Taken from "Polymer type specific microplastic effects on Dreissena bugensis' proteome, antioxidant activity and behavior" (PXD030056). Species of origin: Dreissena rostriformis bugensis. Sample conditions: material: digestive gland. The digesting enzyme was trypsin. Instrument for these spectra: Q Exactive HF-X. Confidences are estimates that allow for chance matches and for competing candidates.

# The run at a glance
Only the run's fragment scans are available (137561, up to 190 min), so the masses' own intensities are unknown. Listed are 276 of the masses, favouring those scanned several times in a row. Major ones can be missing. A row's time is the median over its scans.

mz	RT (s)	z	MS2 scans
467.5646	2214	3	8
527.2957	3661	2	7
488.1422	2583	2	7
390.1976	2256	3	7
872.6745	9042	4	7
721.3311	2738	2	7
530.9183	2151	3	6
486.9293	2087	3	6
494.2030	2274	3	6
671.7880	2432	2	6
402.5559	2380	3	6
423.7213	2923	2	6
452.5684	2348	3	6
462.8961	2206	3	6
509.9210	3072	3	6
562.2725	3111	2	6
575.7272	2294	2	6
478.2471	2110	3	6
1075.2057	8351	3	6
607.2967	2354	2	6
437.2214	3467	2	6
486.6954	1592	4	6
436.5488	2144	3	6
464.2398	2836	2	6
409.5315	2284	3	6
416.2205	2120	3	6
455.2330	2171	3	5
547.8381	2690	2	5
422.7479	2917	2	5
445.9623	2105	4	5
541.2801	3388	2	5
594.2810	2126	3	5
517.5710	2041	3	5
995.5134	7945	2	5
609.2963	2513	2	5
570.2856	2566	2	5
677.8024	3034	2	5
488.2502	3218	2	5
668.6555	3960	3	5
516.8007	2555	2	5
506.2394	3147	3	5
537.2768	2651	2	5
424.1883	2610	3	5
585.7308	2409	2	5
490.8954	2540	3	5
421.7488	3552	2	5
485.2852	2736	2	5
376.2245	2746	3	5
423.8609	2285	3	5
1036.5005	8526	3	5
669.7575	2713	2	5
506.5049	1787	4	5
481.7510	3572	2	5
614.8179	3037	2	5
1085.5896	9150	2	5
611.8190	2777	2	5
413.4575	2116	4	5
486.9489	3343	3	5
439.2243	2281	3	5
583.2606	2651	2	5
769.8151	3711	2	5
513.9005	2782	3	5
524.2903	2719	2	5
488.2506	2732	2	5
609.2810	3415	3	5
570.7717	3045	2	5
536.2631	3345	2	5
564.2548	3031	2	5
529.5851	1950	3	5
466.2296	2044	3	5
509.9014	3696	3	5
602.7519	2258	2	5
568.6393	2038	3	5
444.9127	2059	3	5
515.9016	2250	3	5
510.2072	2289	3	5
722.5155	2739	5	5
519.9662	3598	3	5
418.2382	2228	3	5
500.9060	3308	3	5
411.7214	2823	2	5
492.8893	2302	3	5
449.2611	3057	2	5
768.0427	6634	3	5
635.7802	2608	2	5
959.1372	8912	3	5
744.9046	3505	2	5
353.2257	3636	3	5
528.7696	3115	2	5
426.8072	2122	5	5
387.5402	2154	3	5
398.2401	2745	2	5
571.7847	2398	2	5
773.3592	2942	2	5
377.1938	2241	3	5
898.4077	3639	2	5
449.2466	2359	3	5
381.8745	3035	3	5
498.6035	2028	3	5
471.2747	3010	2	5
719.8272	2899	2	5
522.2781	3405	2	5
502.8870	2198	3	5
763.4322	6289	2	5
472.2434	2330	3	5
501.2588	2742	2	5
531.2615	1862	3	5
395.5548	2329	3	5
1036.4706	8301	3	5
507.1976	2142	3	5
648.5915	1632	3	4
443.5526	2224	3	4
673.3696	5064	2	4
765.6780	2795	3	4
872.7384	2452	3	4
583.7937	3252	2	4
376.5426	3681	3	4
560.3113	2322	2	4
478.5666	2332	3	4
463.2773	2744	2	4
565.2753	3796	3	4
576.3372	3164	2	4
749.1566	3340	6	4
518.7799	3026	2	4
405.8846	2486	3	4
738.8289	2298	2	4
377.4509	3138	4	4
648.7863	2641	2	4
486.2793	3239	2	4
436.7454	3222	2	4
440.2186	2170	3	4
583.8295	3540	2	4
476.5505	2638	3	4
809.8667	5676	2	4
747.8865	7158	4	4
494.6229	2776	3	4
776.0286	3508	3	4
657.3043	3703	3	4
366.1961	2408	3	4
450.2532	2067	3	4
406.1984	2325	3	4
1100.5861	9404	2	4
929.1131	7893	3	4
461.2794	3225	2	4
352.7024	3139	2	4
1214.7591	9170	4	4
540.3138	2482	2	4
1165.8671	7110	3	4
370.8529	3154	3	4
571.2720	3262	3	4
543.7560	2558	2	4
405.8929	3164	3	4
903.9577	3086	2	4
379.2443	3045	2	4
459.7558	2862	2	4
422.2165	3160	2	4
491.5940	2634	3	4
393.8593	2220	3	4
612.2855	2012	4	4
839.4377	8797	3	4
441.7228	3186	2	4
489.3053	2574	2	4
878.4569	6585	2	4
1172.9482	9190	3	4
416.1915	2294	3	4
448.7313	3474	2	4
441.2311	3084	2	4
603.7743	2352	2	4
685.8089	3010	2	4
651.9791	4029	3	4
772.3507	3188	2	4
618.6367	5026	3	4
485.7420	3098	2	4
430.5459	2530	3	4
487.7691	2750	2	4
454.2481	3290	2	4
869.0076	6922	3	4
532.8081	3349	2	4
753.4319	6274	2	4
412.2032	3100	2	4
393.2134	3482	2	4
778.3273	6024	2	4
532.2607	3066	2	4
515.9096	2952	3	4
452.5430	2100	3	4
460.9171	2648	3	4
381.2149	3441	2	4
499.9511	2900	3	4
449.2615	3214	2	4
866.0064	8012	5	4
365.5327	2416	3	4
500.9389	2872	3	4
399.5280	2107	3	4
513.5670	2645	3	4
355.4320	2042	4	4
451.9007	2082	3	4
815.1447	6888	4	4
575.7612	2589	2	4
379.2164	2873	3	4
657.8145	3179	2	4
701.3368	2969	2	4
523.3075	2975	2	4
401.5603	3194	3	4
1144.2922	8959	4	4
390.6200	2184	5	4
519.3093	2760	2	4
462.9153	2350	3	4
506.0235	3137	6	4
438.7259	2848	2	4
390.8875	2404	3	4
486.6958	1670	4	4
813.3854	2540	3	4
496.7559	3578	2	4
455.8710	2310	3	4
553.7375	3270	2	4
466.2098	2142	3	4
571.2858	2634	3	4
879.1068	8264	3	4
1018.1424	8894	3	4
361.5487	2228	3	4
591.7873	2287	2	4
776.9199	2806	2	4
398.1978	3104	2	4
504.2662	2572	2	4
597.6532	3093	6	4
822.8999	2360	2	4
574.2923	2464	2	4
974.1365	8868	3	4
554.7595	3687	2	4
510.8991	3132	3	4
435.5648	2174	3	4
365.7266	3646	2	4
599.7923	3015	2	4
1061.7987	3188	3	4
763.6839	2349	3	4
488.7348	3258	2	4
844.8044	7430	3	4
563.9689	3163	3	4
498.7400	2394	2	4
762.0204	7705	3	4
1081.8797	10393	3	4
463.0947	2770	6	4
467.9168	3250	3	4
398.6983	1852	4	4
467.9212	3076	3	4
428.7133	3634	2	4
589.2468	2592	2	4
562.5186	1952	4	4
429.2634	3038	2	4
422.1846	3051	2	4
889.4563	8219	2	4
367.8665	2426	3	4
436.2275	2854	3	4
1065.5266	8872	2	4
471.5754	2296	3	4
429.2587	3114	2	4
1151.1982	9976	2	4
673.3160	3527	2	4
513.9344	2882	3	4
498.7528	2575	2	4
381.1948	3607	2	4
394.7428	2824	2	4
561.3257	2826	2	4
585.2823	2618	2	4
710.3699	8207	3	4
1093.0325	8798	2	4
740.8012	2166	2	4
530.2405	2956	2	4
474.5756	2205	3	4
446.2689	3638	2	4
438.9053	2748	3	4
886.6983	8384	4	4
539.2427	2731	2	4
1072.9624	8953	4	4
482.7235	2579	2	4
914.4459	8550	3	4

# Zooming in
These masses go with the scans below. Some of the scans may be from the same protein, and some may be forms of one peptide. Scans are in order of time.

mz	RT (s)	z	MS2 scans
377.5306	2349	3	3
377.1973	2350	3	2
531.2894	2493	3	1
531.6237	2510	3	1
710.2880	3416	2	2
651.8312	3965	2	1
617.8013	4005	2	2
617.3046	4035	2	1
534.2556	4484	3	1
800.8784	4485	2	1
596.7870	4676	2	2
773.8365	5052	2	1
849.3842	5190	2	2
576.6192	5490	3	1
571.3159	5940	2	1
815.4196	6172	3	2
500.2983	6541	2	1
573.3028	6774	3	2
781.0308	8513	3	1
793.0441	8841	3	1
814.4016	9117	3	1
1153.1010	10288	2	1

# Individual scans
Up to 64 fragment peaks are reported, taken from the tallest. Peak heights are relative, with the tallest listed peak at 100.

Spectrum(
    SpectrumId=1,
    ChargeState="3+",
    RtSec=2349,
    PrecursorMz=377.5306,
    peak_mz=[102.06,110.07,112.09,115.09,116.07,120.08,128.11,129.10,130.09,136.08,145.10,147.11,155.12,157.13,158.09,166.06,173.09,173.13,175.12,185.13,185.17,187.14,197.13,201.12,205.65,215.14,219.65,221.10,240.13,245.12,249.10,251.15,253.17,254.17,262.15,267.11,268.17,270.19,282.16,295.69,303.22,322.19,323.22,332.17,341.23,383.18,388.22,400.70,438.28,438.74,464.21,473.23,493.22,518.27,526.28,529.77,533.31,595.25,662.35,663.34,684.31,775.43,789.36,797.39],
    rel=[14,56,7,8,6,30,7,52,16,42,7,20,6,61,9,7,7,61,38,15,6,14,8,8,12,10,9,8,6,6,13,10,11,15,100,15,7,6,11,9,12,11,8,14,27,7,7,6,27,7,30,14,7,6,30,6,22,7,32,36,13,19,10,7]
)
Rank 1: ALRPPMSDSR at M+1
Confidence: confident
Next best: n/a
Ion assignments:
Imm-R-NH3 112.09
a2 157.13
y1-NH3 158.09
y1 175.12
b2 185.13
b4 2+ 219.65
y2-NH3 245.12
y2 262.15
b3-H2O 323.22
b3 341.23
b4 438.28
y4 464.21
y8 2+ 473.23
y9 2+ 529.77
y5 595.25
y7 789.36

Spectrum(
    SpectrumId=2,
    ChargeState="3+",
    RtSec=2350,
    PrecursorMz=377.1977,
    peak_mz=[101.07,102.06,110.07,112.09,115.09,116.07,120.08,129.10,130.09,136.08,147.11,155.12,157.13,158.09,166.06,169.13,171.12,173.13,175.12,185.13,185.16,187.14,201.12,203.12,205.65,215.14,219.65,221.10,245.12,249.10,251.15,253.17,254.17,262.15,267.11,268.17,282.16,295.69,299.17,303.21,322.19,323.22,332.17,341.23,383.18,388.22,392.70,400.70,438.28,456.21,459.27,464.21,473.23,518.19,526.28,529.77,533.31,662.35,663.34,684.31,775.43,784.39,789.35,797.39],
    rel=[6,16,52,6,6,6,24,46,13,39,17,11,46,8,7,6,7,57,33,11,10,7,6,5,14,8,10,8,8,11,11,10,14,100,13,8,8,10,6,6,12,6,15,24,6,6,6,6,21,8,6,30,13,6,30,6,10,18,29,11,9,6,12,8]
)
Rank 1: ALRPPMSDSR
Confidence: confident
Next best: n/a
Ion assignments:
Imm-R-NH3 112.09
a2 157.13
y1-NH3 158.09
b3 2+ 171.12
y1 175.12
b2 185.13
b4 2+ 219.65
y2-NH3 245.12
y2 262.15
b5 2+ 268.17
b3-H2O 323.22
b3 341.23
b4 438.28
y4 464.21
y8 2+ 473.23
PMSDS internal 518.19
y9 2+ 529.77
y7 789.35

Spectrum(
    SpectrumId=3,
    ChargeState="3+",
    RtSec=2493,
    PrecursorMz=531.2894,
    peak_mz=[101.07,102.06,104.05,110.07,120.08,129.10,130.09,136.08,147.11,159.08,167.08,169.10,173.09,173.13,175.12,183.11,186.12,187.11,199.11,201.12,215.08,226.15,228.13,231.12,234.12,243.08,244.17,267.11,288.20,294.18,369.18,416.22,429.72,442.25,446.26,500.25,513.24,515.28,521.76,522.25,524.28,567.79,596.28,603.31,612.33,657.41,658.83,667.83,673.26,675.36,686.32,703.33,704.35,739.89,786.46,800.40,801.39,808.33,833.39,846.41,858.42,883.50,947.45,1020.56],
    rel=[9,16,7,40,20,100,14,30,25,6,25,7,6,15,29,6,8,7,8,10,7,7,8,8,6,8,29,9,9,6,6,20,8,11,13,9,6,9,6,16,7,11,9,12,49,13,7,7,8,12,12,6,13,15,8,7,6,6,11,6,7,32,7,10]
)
Rank 1: ISDKQHPELQQIR
Confidence: confident
Next best: n/a
Ion assignments:
Imm-Q 101.07
Imm-E 102.06
Imm-H 110.07
a2 173.13
y1 175.12
b2-H2O 183.11
b2 201.12
y2 288.20
y7 2+ 442.25
y5 657.41
y12 2+ 739.89
y7 883.50
y8 1020.56

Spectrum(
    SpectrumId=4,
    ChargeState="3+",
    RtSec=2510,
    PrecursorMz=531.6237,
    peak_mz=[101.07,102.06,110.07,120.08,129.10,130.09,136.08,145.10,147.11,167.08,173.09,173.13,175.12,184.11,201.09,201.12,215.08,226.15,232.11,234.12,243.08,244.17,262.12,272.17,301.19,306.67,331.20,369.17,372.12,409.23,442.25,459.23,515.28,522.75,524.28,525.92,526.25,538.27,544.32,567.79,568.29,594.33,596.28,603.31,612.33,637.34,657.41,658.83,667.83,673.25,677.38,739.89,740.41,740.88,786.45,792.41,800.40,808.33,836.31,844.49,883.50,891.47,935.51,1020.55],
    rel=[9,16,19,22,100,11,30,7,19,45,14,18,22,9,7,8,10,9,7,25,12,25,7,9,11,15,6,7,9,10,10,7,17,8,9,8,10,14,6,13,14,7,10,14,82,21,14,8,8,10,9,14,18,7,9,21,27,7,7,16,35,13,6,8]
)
Rank 1: ISDKQHPELQQIR at M+1
Confidence: confident
Next best: n/a
Ion assignments:
Imm-Q 101.07
Imm-E 102.06
Imm-H 110.07
a2 173.13
y1 175.12
b2 201.12
y7 2+ 442.25
b8-H2O 2+ 459.23
y4 544.32
y5 657.41
y12 2+ 739.89
y6 786.45
y7 883.50
y8 1020.55

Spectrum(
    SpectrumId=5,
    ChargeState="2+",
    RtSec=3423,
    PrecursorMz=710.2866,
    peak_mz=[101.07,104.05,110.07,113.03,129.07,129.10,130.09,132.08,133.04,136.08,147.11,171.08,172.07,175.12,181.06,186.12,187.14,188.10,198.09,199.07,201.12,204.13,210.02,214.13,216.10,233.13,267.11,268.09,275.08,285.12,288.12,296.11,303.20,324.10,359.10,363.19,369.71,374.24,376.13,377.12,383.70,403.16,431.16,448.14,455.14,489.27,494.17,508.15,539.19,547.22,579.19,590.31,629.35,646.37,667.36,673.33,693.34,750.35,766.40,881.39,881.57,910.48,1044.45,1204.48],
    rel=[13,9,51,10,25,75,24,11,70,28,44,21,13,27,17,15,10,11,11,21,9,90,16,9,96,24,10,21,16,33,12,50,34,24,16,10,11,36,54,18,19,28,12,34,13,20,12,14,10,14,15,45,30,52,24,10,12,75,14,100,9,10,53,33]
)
Rank 1: none found

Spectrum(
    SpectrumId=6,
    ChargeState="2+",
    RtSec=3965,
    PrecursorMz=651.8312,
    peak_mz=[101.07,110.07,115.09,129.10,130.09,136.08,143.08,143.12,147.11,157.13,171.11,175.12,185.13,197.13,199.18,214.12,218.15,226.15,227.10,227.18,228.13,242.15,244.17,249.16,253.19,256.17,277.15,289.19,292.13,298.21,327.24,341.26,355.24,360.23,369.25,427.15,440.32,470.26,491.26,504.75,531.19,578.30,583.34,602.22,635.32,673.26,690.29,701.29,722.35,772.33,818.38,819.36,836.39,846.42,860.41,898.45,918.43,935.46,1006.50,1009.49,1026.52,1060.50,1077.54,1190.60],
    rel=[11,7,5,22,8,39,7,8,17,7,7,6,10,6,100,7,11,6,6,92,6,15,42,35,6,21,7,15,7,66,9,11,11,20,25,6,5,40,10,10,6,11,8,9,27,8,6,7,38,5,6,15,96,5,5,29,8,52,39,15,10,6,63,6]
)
Rank 1: IYQGEELPEPK
Confidence: confident
Next best: n/a
Ion assignments:
Imm-Q 101.07
y1-H2O 129.10
y1-NH3 130.09
Imm-Y 136.08
y1 147.11
y2-H2O 226.15
y2 244.17
a2 249.16
b2 277.15
y4 470.26
y9-H2O 2+ 504.75
y5 583.34
y8 898.45
y9-NH3 1009.49
y9 1026.52
Looks chimeric with: LLAAVNSGSMAAAK, 2+, precursor 652.36. Ions: y2 218.15, b2 227.18, y3 289.19, b3 298.21, y4 360.23, b4 369.25, y5 491.26, y6 578.30, y7 635.32, y8 722.35, y9 836.39, y10 935.46, y11 1006.50, y12 1077.54

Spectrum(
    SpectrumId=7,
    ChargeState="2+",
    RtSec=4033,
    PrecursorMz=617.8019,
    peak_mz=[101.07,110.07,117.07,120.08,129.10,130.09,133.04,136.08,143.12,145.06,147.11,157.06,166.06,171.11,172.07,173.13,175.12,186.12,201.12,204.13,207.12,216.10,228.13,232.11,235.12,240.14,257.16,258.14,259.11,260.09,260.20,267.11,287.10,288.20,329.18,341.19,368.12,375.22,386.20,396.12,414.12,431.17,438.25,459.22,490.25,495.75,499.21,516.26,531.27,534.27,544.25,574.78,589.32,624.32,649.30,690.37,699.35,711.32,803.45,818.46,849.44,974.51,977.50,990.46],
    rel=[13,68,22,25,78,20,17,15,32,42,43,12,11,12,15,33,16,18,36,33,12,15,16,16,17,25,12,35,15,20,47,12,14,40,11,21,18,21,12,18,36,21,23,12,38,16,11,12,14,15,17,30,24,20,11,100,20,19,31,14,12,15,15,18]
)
Rank 1: SGDGNITVDDLK at M+1
Confidence: confident
Next best: n/a
Ion assignments:
a2 117.07
y1-H2O 129.10
y1-NH3 130.09
b2 145.06
y1 147.11
b3 260.09
y2 260.20
DGN internal 287.10
NIT internal 329.18
y3 375.22
GNIT internal 386.20
b5-NH3 414.12
TVDD internal 431.17
y4 490.25
y5 589.32
y6 690.37
y7 803.45
y9 974.51

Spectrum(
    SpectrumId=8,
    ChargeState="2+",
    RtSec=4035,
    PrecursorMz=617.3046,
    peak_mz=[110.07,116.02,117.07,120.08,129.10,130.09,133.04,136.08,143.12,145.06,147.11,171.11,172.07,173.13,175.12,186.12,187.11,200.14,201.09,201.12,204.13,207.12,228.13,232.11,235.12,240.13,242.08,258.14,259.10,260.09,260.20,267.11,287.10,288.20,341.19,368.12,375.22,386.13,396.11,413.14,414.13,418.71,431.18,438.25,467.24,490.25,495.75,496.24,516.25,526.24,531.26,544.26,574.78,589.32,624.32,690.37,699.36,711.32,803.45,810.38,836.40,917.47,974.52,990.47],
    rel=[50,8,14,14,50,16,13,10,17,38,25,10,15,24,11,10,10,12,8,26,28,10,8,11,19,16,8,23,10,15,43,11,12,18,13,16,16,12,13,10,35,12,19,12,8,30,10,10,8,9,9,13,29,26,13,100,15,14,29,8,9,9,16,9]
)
Rank 1: SGDGNITVDDLK
Confidence: confident
Next best: n/a
Ion assignments:
a2 117.07
y1-H2O 129.10
y1-NH3 130.09
b2 145.06
y1 147.11
b3-H2O 242.08
b3 260.09
y2 260.20
DGN internal 287.10
y3 375.22
b5-H2O 413.14
b5-NH3 414.13
TVDD internal 431.18
y4 490.25
y5 589.32
y6 690.37
y7 803.45
y9 974.52

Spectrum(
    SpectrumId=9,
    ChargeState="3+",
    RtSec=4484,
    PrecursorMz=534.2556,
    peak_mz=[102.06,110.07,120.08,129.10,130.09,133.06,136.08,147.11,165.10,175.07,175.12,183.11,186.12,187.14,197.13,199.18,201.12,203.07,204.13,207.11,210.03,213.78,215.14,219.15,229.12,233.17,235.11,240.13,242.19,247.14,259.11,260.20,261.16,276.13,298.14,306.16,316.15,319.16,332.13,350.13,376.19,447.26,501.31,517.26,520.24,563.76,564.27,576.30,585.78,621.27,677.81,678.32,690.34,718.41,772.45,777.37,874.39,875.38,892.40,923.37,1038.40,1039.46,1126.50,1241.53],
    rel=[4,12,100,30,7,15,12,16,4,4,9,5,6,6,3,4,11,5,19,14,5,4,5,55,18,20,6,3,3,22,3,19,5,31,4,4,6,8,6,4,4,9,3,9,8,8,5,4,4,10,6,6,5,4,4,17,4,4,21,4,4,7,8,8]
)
Rank 1: not identified

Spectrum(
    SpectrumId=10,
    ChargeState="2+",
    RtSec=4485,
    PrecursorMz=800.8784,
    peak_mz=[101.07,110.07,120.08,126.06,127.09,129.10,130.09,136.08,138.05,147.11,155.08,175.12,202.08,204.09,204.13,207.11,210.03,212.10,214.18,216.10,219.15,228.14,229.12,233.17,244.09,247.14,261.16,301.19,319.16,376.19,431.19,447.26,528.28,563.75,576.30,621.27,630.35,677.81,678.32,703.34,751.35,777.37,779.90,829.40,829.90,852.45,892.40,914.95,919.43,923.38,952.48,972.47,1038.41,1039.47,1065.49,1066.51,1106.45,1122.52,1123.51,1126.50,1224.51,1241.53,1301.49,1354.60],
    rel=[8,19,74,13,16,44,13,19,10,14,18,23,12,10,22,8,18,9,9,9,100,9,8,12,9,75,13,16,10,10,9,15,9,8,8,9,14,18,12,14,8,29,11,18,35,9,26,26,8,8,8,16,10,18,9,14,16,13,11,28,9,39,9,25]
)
Rank 1: unidentified

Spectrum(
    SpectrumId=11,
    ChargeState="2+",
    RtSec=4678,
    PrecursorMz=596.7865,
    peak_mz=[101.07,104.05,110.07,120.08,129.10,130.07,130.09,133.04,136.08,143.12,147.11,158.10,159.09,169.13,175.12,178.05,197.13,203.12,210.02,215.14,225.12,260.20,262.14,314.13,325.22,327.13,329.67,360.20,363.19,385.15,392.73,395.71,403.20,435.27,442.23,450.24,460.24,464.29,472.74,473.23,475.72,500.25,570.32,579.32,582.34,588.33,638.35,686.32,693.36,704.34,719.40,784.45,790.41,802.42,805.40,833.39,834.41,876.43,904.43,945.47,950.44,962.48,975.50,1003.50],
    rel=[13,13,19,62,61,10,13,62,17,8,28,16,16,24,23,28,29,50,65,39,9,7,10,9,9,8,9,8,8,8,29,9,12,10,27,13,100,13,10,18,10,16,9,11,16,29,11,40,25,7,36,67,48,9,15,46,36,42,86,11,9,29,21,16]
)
Rank 1: EIC(+57.02)PNDGFLK
Confidence: confident
Next best: n/a
Ion assignments:
Imm-F 120.08
y1-H2O 129.10
y1-NH3 130.09
Imm-C(cam) 133.04
y1 147.11
a2 215.14
b2-H2O 225.12
y2 260.20
b3-H2O 385.15
y7 2+ 395.71
y4 464.29
y8 2+ 475.72
y5 579.32
y6 693.36
y7 790.41
y8 950.44
Looks chimeric with: VRDEWFAVPVKPTDK, 3+, precursor 596.32. Ions: y2 262.14, y3 363.19, y4 460.24, b4 500.25, y5 588.33, b5 686.32, y7 784.45, b6 833.39, b7 904.43, b8 1003.50

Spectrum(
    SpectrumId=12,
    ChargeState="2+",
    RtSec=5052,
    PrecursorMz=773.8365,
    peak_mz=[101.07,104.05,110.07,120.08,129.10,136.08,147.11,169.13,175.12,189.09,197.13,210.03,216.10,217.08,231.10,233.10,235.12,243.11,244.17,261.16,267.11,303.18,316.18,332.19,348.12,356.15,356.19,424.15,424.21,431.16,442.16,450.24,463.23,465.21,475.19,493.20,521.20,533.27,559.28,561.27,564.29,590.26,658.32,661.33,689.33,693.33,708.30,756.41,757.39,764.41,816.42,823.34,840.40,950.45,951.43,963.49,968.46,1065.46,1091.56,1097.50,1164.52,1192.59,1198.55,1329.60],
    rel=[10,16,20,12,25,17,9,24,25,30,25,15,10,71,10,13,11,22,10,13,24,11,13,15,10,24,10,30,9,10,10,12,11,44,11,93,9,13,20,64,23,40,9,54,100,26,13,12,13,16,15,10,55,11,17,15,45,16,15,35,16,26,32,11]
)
Rank 1: SEMTEQFENFQR at M+1
Confidence: confident
Next best: n/a
Ion assignments:
Imm-Q 101.07
Imm-M 104.05
Imm-F 120.08
y1 175.12
a2 189.09
b2 217.08
y2 303.18
b3 348.12
b4-H2O 431.16
y3 450.24
y4 564.29
y5 693.33
y6 840.40
y7-H2O 950.45
y7-NH3 951.43
y7 968.46
y8 1097.50
y9 1198.55
y10 1329.60

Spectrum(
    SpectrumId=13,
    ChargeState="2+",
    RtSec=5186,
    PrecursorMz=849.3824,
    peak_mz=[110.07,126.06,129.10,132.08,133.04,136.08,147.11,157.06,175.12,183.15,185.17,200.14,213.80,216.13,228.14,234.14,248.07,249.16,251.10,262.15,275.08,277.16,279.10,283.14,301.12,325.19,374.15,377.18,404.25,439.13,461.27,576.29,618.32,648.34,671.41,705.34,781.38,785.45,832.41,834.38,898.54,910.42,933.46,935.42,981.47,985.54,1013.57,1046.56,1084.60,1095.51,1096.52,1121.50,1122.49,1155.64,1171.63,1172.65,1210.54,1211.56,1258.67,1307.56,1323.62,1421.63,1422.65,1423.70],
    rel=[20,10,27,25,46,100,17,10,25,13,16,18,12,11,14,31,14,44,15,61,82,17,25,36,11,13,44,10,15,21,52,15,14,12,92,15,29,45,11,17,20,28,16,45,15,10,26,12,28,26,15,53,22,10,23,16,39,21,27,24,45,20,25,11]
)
Rank 1: YLNGEWTEEQC(+57.02)LR
Confidence: confident
Next best: n/a
Ion assignments:
Imm-C(cam) 133.04
Imm-Y 136.08
y1 175.12
a2 249.16
b2 277.16
NGE internal 301.12
y4 576.29
y5 705.34
y6 834.38
y7 935.42
y8 1121.50
b9 1122.49
y10 1307.56
y11 1421.63

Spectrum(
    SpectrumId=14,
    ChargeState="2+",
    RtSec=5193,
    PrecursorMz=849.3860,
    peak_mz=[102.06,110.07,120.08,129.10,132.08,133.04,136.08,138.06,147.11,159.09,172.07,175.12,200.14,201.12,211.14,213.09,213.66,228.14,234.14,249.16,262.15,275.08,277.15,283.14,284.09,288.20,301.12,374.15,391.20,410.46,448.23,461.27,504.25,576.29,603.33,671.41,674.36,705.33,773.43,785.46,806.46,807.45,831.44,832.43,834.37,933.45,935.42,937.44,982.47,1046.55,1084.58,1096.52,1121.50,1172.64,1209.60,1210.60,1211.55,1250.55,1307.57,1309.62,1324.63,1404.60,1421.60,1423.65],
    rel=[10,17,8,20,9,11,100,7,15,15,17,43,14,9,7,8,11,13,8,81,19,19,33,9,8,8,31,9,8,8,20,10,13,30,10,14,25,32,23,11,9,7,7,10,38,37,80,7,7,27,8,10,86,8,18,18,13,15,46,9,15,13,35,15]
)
Same precursor as scan 13 and at about the same time. Shared peaks include scan 13's y1, y4, y5, y6, y7, y8, y10 and y11.
Rank 1: YLNGEWTEEQC(+57.02)LR
Confidence: confident
Next best: n/a
Ion assignments:
Imm-E 102.06
Imm-C(cam) 133.04
Imm-Y 136.08
Imm-W 159.09
NG internal 172.07
y1 175.12
LN-CO internal 200.14
LN internal 228.14
a2 249.16
b2 277.15
y2 288.20
NGE internal 301.12
b3 391.20
y3 448.23
y4 576.29
y5 705.33
y6 834.37
y7 935.42
y8 1121.50
b10 1250.55
y10 1307.57
y11-NH3 1404.60
y11 1421.60

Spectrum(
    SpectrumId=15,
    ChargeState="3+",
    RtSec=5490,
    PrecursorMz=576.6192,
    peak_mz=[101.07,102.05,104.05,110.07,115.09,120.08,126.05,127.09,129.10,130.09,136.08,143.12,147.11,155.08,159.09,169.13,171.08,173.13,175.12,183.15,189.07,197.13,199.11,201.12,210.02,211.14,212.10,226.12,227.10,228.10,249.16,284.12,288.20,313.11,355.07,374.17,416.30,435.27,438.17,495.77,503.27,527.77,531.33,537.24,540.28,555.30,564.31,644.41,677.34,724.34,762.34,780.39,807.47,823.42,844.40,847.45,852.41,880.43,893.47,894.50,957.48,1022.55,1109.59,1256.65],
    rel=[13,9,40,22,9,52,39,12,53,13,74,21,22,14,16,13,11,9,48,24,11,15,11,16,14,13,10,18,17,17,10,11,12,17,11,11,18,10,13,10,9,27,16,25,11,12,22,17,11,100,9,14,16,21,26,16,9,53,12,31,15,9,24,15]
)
Rank 1: MGGPEFSQSYLDKLR
Confidence: confident
Next best: n/a
Ion assignments:
Imm-Q 101.07
Imm-E 102.05
Imm-M 104.05
Imm-F 120.08
Imm-Y 136.08
y1 175.12
b2 189.07
GGP internal 212.10
GPE internal 284.12
y2 288.20
PEF internal 374.17
y3 416.30
y8-NH3 2+ 503.27
y4 531.33
y9 2+ 555.30
y5 644.41
y6 807.47
y7 894.50
y8 1022.55
y9 1109.59
y10 1256.65
Looks chimeric with: DGTGVC(+57.02)EFLR, 2+, precursor 577.27. Ions: y3 435.27, y4 564.31, y5 724.34, y6 823.42, y7 880.43

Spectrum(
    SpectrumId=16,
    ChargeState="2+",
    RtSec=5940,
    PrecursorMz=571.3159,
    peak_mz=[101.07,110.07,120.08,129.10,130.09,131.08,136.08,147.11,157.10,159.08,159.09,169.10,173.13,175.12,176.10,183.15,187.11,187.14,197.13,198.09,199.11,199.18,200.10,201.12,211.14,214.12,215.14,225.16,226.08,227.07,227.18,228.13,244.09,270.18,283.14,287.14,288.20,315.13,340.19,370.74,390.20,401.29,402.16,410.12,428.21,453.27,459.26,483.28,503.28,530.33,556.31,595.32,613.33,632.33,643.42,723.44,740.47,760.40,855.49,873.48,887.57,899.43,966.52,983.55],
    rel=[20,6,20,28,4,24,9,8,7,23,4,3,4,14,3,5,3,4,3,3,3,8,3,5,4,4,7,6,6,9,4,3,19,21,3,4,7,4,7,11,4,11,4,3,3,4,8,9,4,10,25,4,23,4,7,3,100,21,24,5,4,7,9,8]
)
Rank 1: SAQDPLEILR
Confidence: confident
Next best: n/a
Ion assignments:
Imm-Q 101.07
a2 131.08
b2 159.08
y1 175.12
PL-CO internal 183.15
IL-CO internal 199.18
AQ internal 200.10
PL internal 211.14
IL internal 227.18
QD internal 244.09
b3 287.14
y2 288.20
AQD internal 315.13
PLE internal 340.19
y6 2+ 370.74
y3 401.29
b4 402.16
PLEI internal 453.27
y8-H2O 2+ 483.28
y4 530.33
y5 643.42
y6-NH3 723.44
y6 740.47
y7 855.49
y8-NH3 966.52
y8 983.55

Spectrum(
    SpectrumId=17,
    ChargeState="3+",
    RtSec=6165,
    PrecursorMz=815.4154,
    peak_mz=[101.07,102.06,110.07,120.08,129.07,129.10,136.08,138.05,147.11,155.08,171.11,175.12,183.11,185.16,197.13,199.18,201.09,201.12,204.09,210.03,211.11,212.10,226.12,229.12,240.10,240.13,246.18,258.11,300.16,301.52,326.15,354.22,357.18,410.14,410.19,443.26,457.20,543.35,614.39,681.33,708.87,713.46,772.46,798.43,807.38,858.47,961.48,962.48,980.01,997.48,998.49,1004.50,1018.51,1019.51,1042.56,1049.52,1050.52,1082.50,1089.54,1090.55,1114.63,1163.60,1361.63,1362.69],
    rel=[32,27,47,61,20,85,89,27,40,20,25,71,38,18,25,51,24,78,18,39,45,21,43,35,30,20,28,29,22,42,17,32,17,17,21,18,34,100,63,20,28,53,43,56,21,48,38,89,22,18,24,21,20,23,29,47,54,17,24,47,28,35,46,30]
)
Rank 1: no reliable match

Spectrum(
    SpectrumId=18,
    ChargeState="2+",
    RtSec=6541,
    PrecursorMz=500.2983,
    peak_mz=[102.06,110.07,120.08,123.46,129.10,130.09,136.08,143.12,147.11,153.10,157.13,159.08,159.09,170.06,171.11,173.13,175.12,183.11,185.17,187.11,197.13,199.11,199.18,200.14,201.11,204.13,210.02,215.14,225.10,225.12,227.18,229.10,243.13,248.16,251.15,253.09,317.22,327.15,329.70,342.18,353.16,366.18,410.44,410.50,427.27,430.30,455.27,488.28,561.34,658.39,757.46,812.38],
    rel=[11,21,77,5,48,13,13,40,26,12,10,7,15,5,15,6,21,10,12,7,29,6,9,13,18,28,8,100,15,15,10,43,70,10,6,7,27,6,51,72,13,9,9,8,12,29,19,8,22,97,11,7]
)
Rank 1: ELVPMLLGK
Confidence: confident
Next best: n/a
Ion assignments:
a1 102.06
y1-H2O 129.10
y1-NH3 130.09
LG-CO internal 143.12
y1 147.11
LG internal 171.11
y2-NH3 187.11
VP internal 197.13
LL-CO internal 199.18
PM-CO internal 201.11
y2 204.13
a2 215.14
b2-H2O 225.12
LL internal 227.18
PM internal 229.10
b2 243.13
y3 317.22
y6 2+ 329.70
PML internal 342.18
y4 430.30
PMLL internal 455.27
y5 561.34
y6 658.39
y7 757.46

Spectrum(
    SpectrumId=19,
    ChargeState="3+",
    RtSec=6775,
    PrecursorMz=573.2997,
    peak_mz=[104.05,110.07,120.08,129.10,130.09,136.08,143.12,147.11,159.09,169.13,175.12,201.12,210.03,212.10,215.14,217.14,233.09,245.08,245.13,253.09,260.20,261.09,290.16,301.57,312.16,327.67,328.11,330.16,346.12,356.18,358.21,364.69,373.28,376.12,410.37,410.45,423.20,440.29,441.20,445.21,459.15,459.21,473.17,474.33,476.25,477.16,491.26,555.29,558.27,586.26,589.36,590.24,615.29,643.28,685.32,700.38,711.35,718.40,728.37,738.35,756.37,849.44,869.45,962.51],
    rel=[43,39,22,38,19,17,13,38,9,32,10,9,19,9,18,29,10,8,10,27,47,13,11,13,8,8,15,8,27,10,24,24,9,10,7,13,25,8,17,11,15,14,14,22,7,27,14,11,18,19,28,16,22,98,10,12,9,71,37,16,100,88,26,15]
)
Rank 1: GIHDYGILMEDTIIK
Confidence: confident
Next best: n/a
Ion assignments:
Imm-M 104.05
Imm-H 110.07
y1-H2O 129.10
y1-NH3 130.09
Imm-Y 136.08
a2 143.12
y1 147.11
b4 2+ 212.10
TI internal 215.14
LM-CO internal 217.14
ME-CO internal 233.09
ED internal 245.08
LM internal 245.13
HD internal 253.09
y2 260.20
ME internal 261.09
b3-H2O 290.16
DTI-H2O internal 312.16
EDT-H2O internal 328.11
DTI internal 330.16
EDT internal 346.12
y3 373.28
MED internal 376.12
b4 423.20
y4 474.33
MEDT internal 477.16
a5 558.27
b5 586.26
y5 589.36
a6 615.29
b6 643.28
y6-H2O 700.38
y6 718.40
a7 728.37
b7-H2O 738.35
b7 756.37
y7 849.44
b8 869.45
y8 962.51

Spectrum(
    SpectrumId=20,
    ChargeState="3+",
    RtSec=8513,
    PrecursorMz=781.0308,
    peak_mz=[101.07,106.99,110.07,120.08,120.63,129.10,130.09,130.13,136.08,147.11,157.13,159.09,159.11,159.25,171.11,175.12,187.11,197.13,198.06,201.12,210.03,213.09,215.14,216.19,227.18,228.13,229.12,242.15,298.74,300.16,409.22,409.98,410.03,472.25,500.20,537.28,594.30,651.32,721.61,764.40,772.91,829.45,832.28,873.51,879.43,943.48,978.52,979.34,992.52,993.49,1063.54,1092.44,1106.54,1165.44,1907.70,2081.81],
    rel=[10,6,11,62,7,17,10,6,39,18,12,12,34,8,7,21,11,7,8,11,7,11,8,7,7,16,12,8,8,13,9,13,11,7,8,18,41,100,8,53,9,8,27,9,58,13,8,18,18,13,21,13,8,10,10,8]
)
Rank 1: SVPDGTEC(+57.02)GDFLALDLGGTNFR
Confidence: probable
Next best: n/a
Ion assignments:
Imm-F 120.08
a2 159.11
LG internal 171.11
y1 175.12
b2 187.11
VP internal 197.13
LD-CO internal 201.12
PD internal 213.09
LGG internal 228.13
LD internal 229.12
ALD internal 300.16
PDGTE internal 500.20
y4 537.28
y5 594.30
y6 651.32
y7 764.40
y8 879.43
y9 992.52
y10 1063.54
b11 1165.44

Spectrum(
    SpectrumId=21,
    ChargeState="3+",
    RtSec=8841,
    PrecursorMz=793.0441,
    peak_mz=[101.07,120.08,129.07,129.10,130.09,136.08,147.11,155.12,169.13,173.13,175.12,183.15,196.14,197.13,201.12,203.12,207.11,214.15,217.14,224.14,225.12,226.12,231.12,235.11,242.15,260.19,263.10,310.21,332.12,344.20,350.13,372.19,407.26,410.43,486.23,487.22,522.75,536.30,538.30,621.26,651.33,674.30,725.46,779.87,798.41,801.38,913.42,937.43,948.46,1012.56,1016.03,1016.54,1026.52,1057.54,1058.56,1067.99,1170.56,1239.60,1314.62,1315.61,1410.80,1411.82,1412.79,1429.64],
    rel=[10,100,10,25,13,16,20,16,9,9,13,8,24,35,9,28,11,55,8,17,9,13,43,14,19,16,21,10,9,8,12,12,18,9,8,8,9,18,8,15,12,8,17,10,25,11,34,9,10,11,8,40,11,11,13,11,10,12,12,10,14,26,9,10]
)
Rank 1: QLFDSLDKDGSGSLDFDEFLK at M+1
Confidence: confident
Next best: n/a
Ion assignments:
a1 101.07
Imm-F 120.08
y1-H2O 129.10
y1-NH3 130.09
y1 147.11
SL-CO internal 173.13
SL internal 201.12
a2 214.15
b2-H2O 224.14
b2-NH3 225.12
FD-CO internal 235.11
b2 242.15
y2 260.19
FD internal 263.10
FDS-H2O internal 332.12
FDS internal 350.13
b3-NH3 372.19
y3 407.26
b4-H2O 486.23
b4-NH3 487.22
b9-H2O 2+ 522.75
y4 536.30
y5 651.33
y6 798.41
b7-H2O 801.38
y7 913.42
y8 1026.52
y19 2+ 1067.99
y10 1170.56
y11-H2O 1239.60
y12 1314.62
y13 1429.64

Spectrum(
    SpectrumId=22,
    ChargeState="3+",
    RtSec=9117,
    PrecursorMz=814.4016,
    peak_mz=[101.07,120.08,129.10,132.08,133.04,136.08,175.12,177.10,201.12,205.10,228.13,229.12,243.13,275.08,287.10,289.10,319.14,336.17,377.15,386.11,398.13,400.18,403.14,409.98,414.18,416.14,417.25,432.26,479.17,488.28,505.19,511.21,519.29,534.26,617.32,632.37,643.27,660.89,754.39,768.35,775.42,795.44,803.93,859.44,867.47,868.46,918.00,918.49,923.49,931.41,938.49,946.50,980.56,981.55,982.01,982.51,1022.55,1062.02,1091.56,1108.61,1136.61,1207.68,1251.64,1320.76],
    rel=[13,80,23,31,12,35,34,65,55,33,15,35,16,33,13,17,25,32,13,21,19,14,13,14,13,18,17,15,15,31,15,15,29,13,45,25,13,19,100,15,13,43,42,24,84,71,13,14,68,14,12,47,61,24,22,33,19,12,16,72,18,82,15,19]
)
Rank 1: none found

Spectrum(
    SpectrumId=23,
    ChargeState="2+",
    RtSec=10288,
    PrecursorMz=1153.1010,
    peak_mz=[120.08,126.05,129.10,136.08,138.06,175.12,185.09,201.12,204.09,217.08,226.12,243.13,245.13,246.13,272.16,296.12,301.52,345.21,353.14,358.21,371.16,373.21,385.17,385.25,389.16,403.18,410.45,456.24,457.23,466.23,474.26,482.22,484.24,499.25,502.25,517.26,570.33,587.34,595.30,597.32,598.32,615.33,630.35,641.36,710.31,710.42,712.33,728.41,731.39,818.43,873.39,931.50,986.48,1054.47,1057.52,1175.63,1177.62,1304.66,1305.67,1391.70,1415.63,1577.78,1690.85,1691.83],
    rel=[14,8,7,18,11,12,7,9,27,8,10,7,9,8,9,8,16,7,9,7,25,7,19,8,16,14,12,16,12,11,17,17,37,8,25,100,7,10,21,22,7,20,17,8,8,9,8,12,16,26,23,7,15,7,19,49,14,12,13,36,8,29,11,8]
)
Rank 1: ETTGILLWSEPFLSTLPSGEK
Confidence: confident
Next best: n/a
Ion assignments:
Imm-F 120.08
y1-H2O 129.10
PS internal 185.09
LS internal 201.12
SE internal 217.08
TGI internal 272.16
PFL internal 358.21
b4-H2O 371.16
TTGI internal 373.21
TGIL internal 385.25
b4 389.16
y4-NH3 403.18
a5 474.26
b5-H2O 484.24
y5-H2O 499.25
b5 502.25
y5 517.26
a6 587.34
b6-H2O 597.32
b6 615.33
y6 630.35
b7 728.41
y7 731.39
y8 818.43
y9 931.50
y11 1175.63
y12 1304.66
y12 iso1 1305.67
y13 1391.70
y14 1577.78
y15 1690.85

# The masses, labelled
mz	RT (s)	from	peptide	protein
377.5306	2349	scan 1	ALRPPMSDSR at M+1	EF-hand domain-containing protein (A0A9D4R067)
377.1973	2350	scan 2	ALRPPMSDSR	EF-hand domain-containing protein (A0A9D4R067)
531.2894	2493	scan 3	ISDKQHPELQQIR	GB1/RHD3-type G domain-containing protein (A0A9D4L928)
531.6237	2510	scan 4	ISDKQHPELQQIR at M+1	GB1/RHD3-type G domain-containing protein (A0A9D4L928)
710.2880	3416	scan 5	unassigned	-
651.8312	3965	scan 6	IYQGEELPEPK	GB1/RHD3-type G domain-containing protein (A0A9D4L928)
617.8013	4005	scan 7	SGDGNITVDDLK at M+1	EF-hand domain-containing protein (A0A9D4R067)
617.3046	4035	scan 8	SGDGNITVDDLK	EF-hand domain-containing protein (A0A9D4R067)
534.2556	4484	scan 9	unassigned	-
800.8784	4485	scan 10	unassigned	-
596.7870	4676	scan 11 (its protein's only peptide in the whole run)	EIC(+57.02)PNDGFLK	Dual specificity protein phosphatase (A0A9D4N5Z1) (rests on one peptide)
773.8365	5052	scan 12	SEMTEQFENFQR at M+1	GB1/RHD3-type G domain-containing protein (A0A9D4L928)
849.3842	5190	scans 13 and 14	YLNGEWTEEQC(+57.02)LR	EF-hand domain-containing protein (A0A9D4R067)
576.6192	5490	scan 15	MGGPEFSQSYLDKLR	GB1/RHD3-type G domain-containing protein (A0A9D4L928)
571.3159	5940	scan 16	SAQDPLEILR	EF-hand domain-containing protein (A0A9D4R067)
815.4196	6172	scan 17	unassigned	-
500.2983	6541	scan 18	ELVPMLLGK	GB1/RHD3-type G domain-containing protein (A0A9D4L928)
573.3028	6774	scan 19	GIHDYGILMEDTIIK	EF-hand domain-containing protein (A0A9D4R067)
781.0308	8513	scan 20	SVPDGTEC(+57.02)GDFLALDLGGTNFR	Phosphotransferase (A0A9D3YXX0)
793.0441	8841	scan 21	QLFDSLDKDGSGSLDFDEFLK at M+1	EF-hand domain-containing protein (A0A9D4R067)
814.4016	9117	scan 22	unassigned	-
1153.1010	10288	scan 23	ETTGILLWSEPFLSTLPSGEK	GB1/RHD3-type G domain-containing protein (A0A9D4L928)

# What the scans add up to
- Scans 1, 2, 7, 8, 13, 14, 16, 19 and 21: 6 peptides of EF-hand domain-containing protein (DPMN_091653, A0A9D4R067, Dreissena polymorpha). These scans cover residues 21-30, 67-112, 126-137 and 148-160 of its 207 residues.
- Scans 3, 4, 6, 12, 15, 18 and 23: 6 peptides of GB1/RHD3-type G domain-containing protein (DPMN_096075, A0A9D4L928, Dreissena polymorpha). These scans cover residues 106-126, 231-243, 288-296, 324-334 and 397-423 of its 534 residues.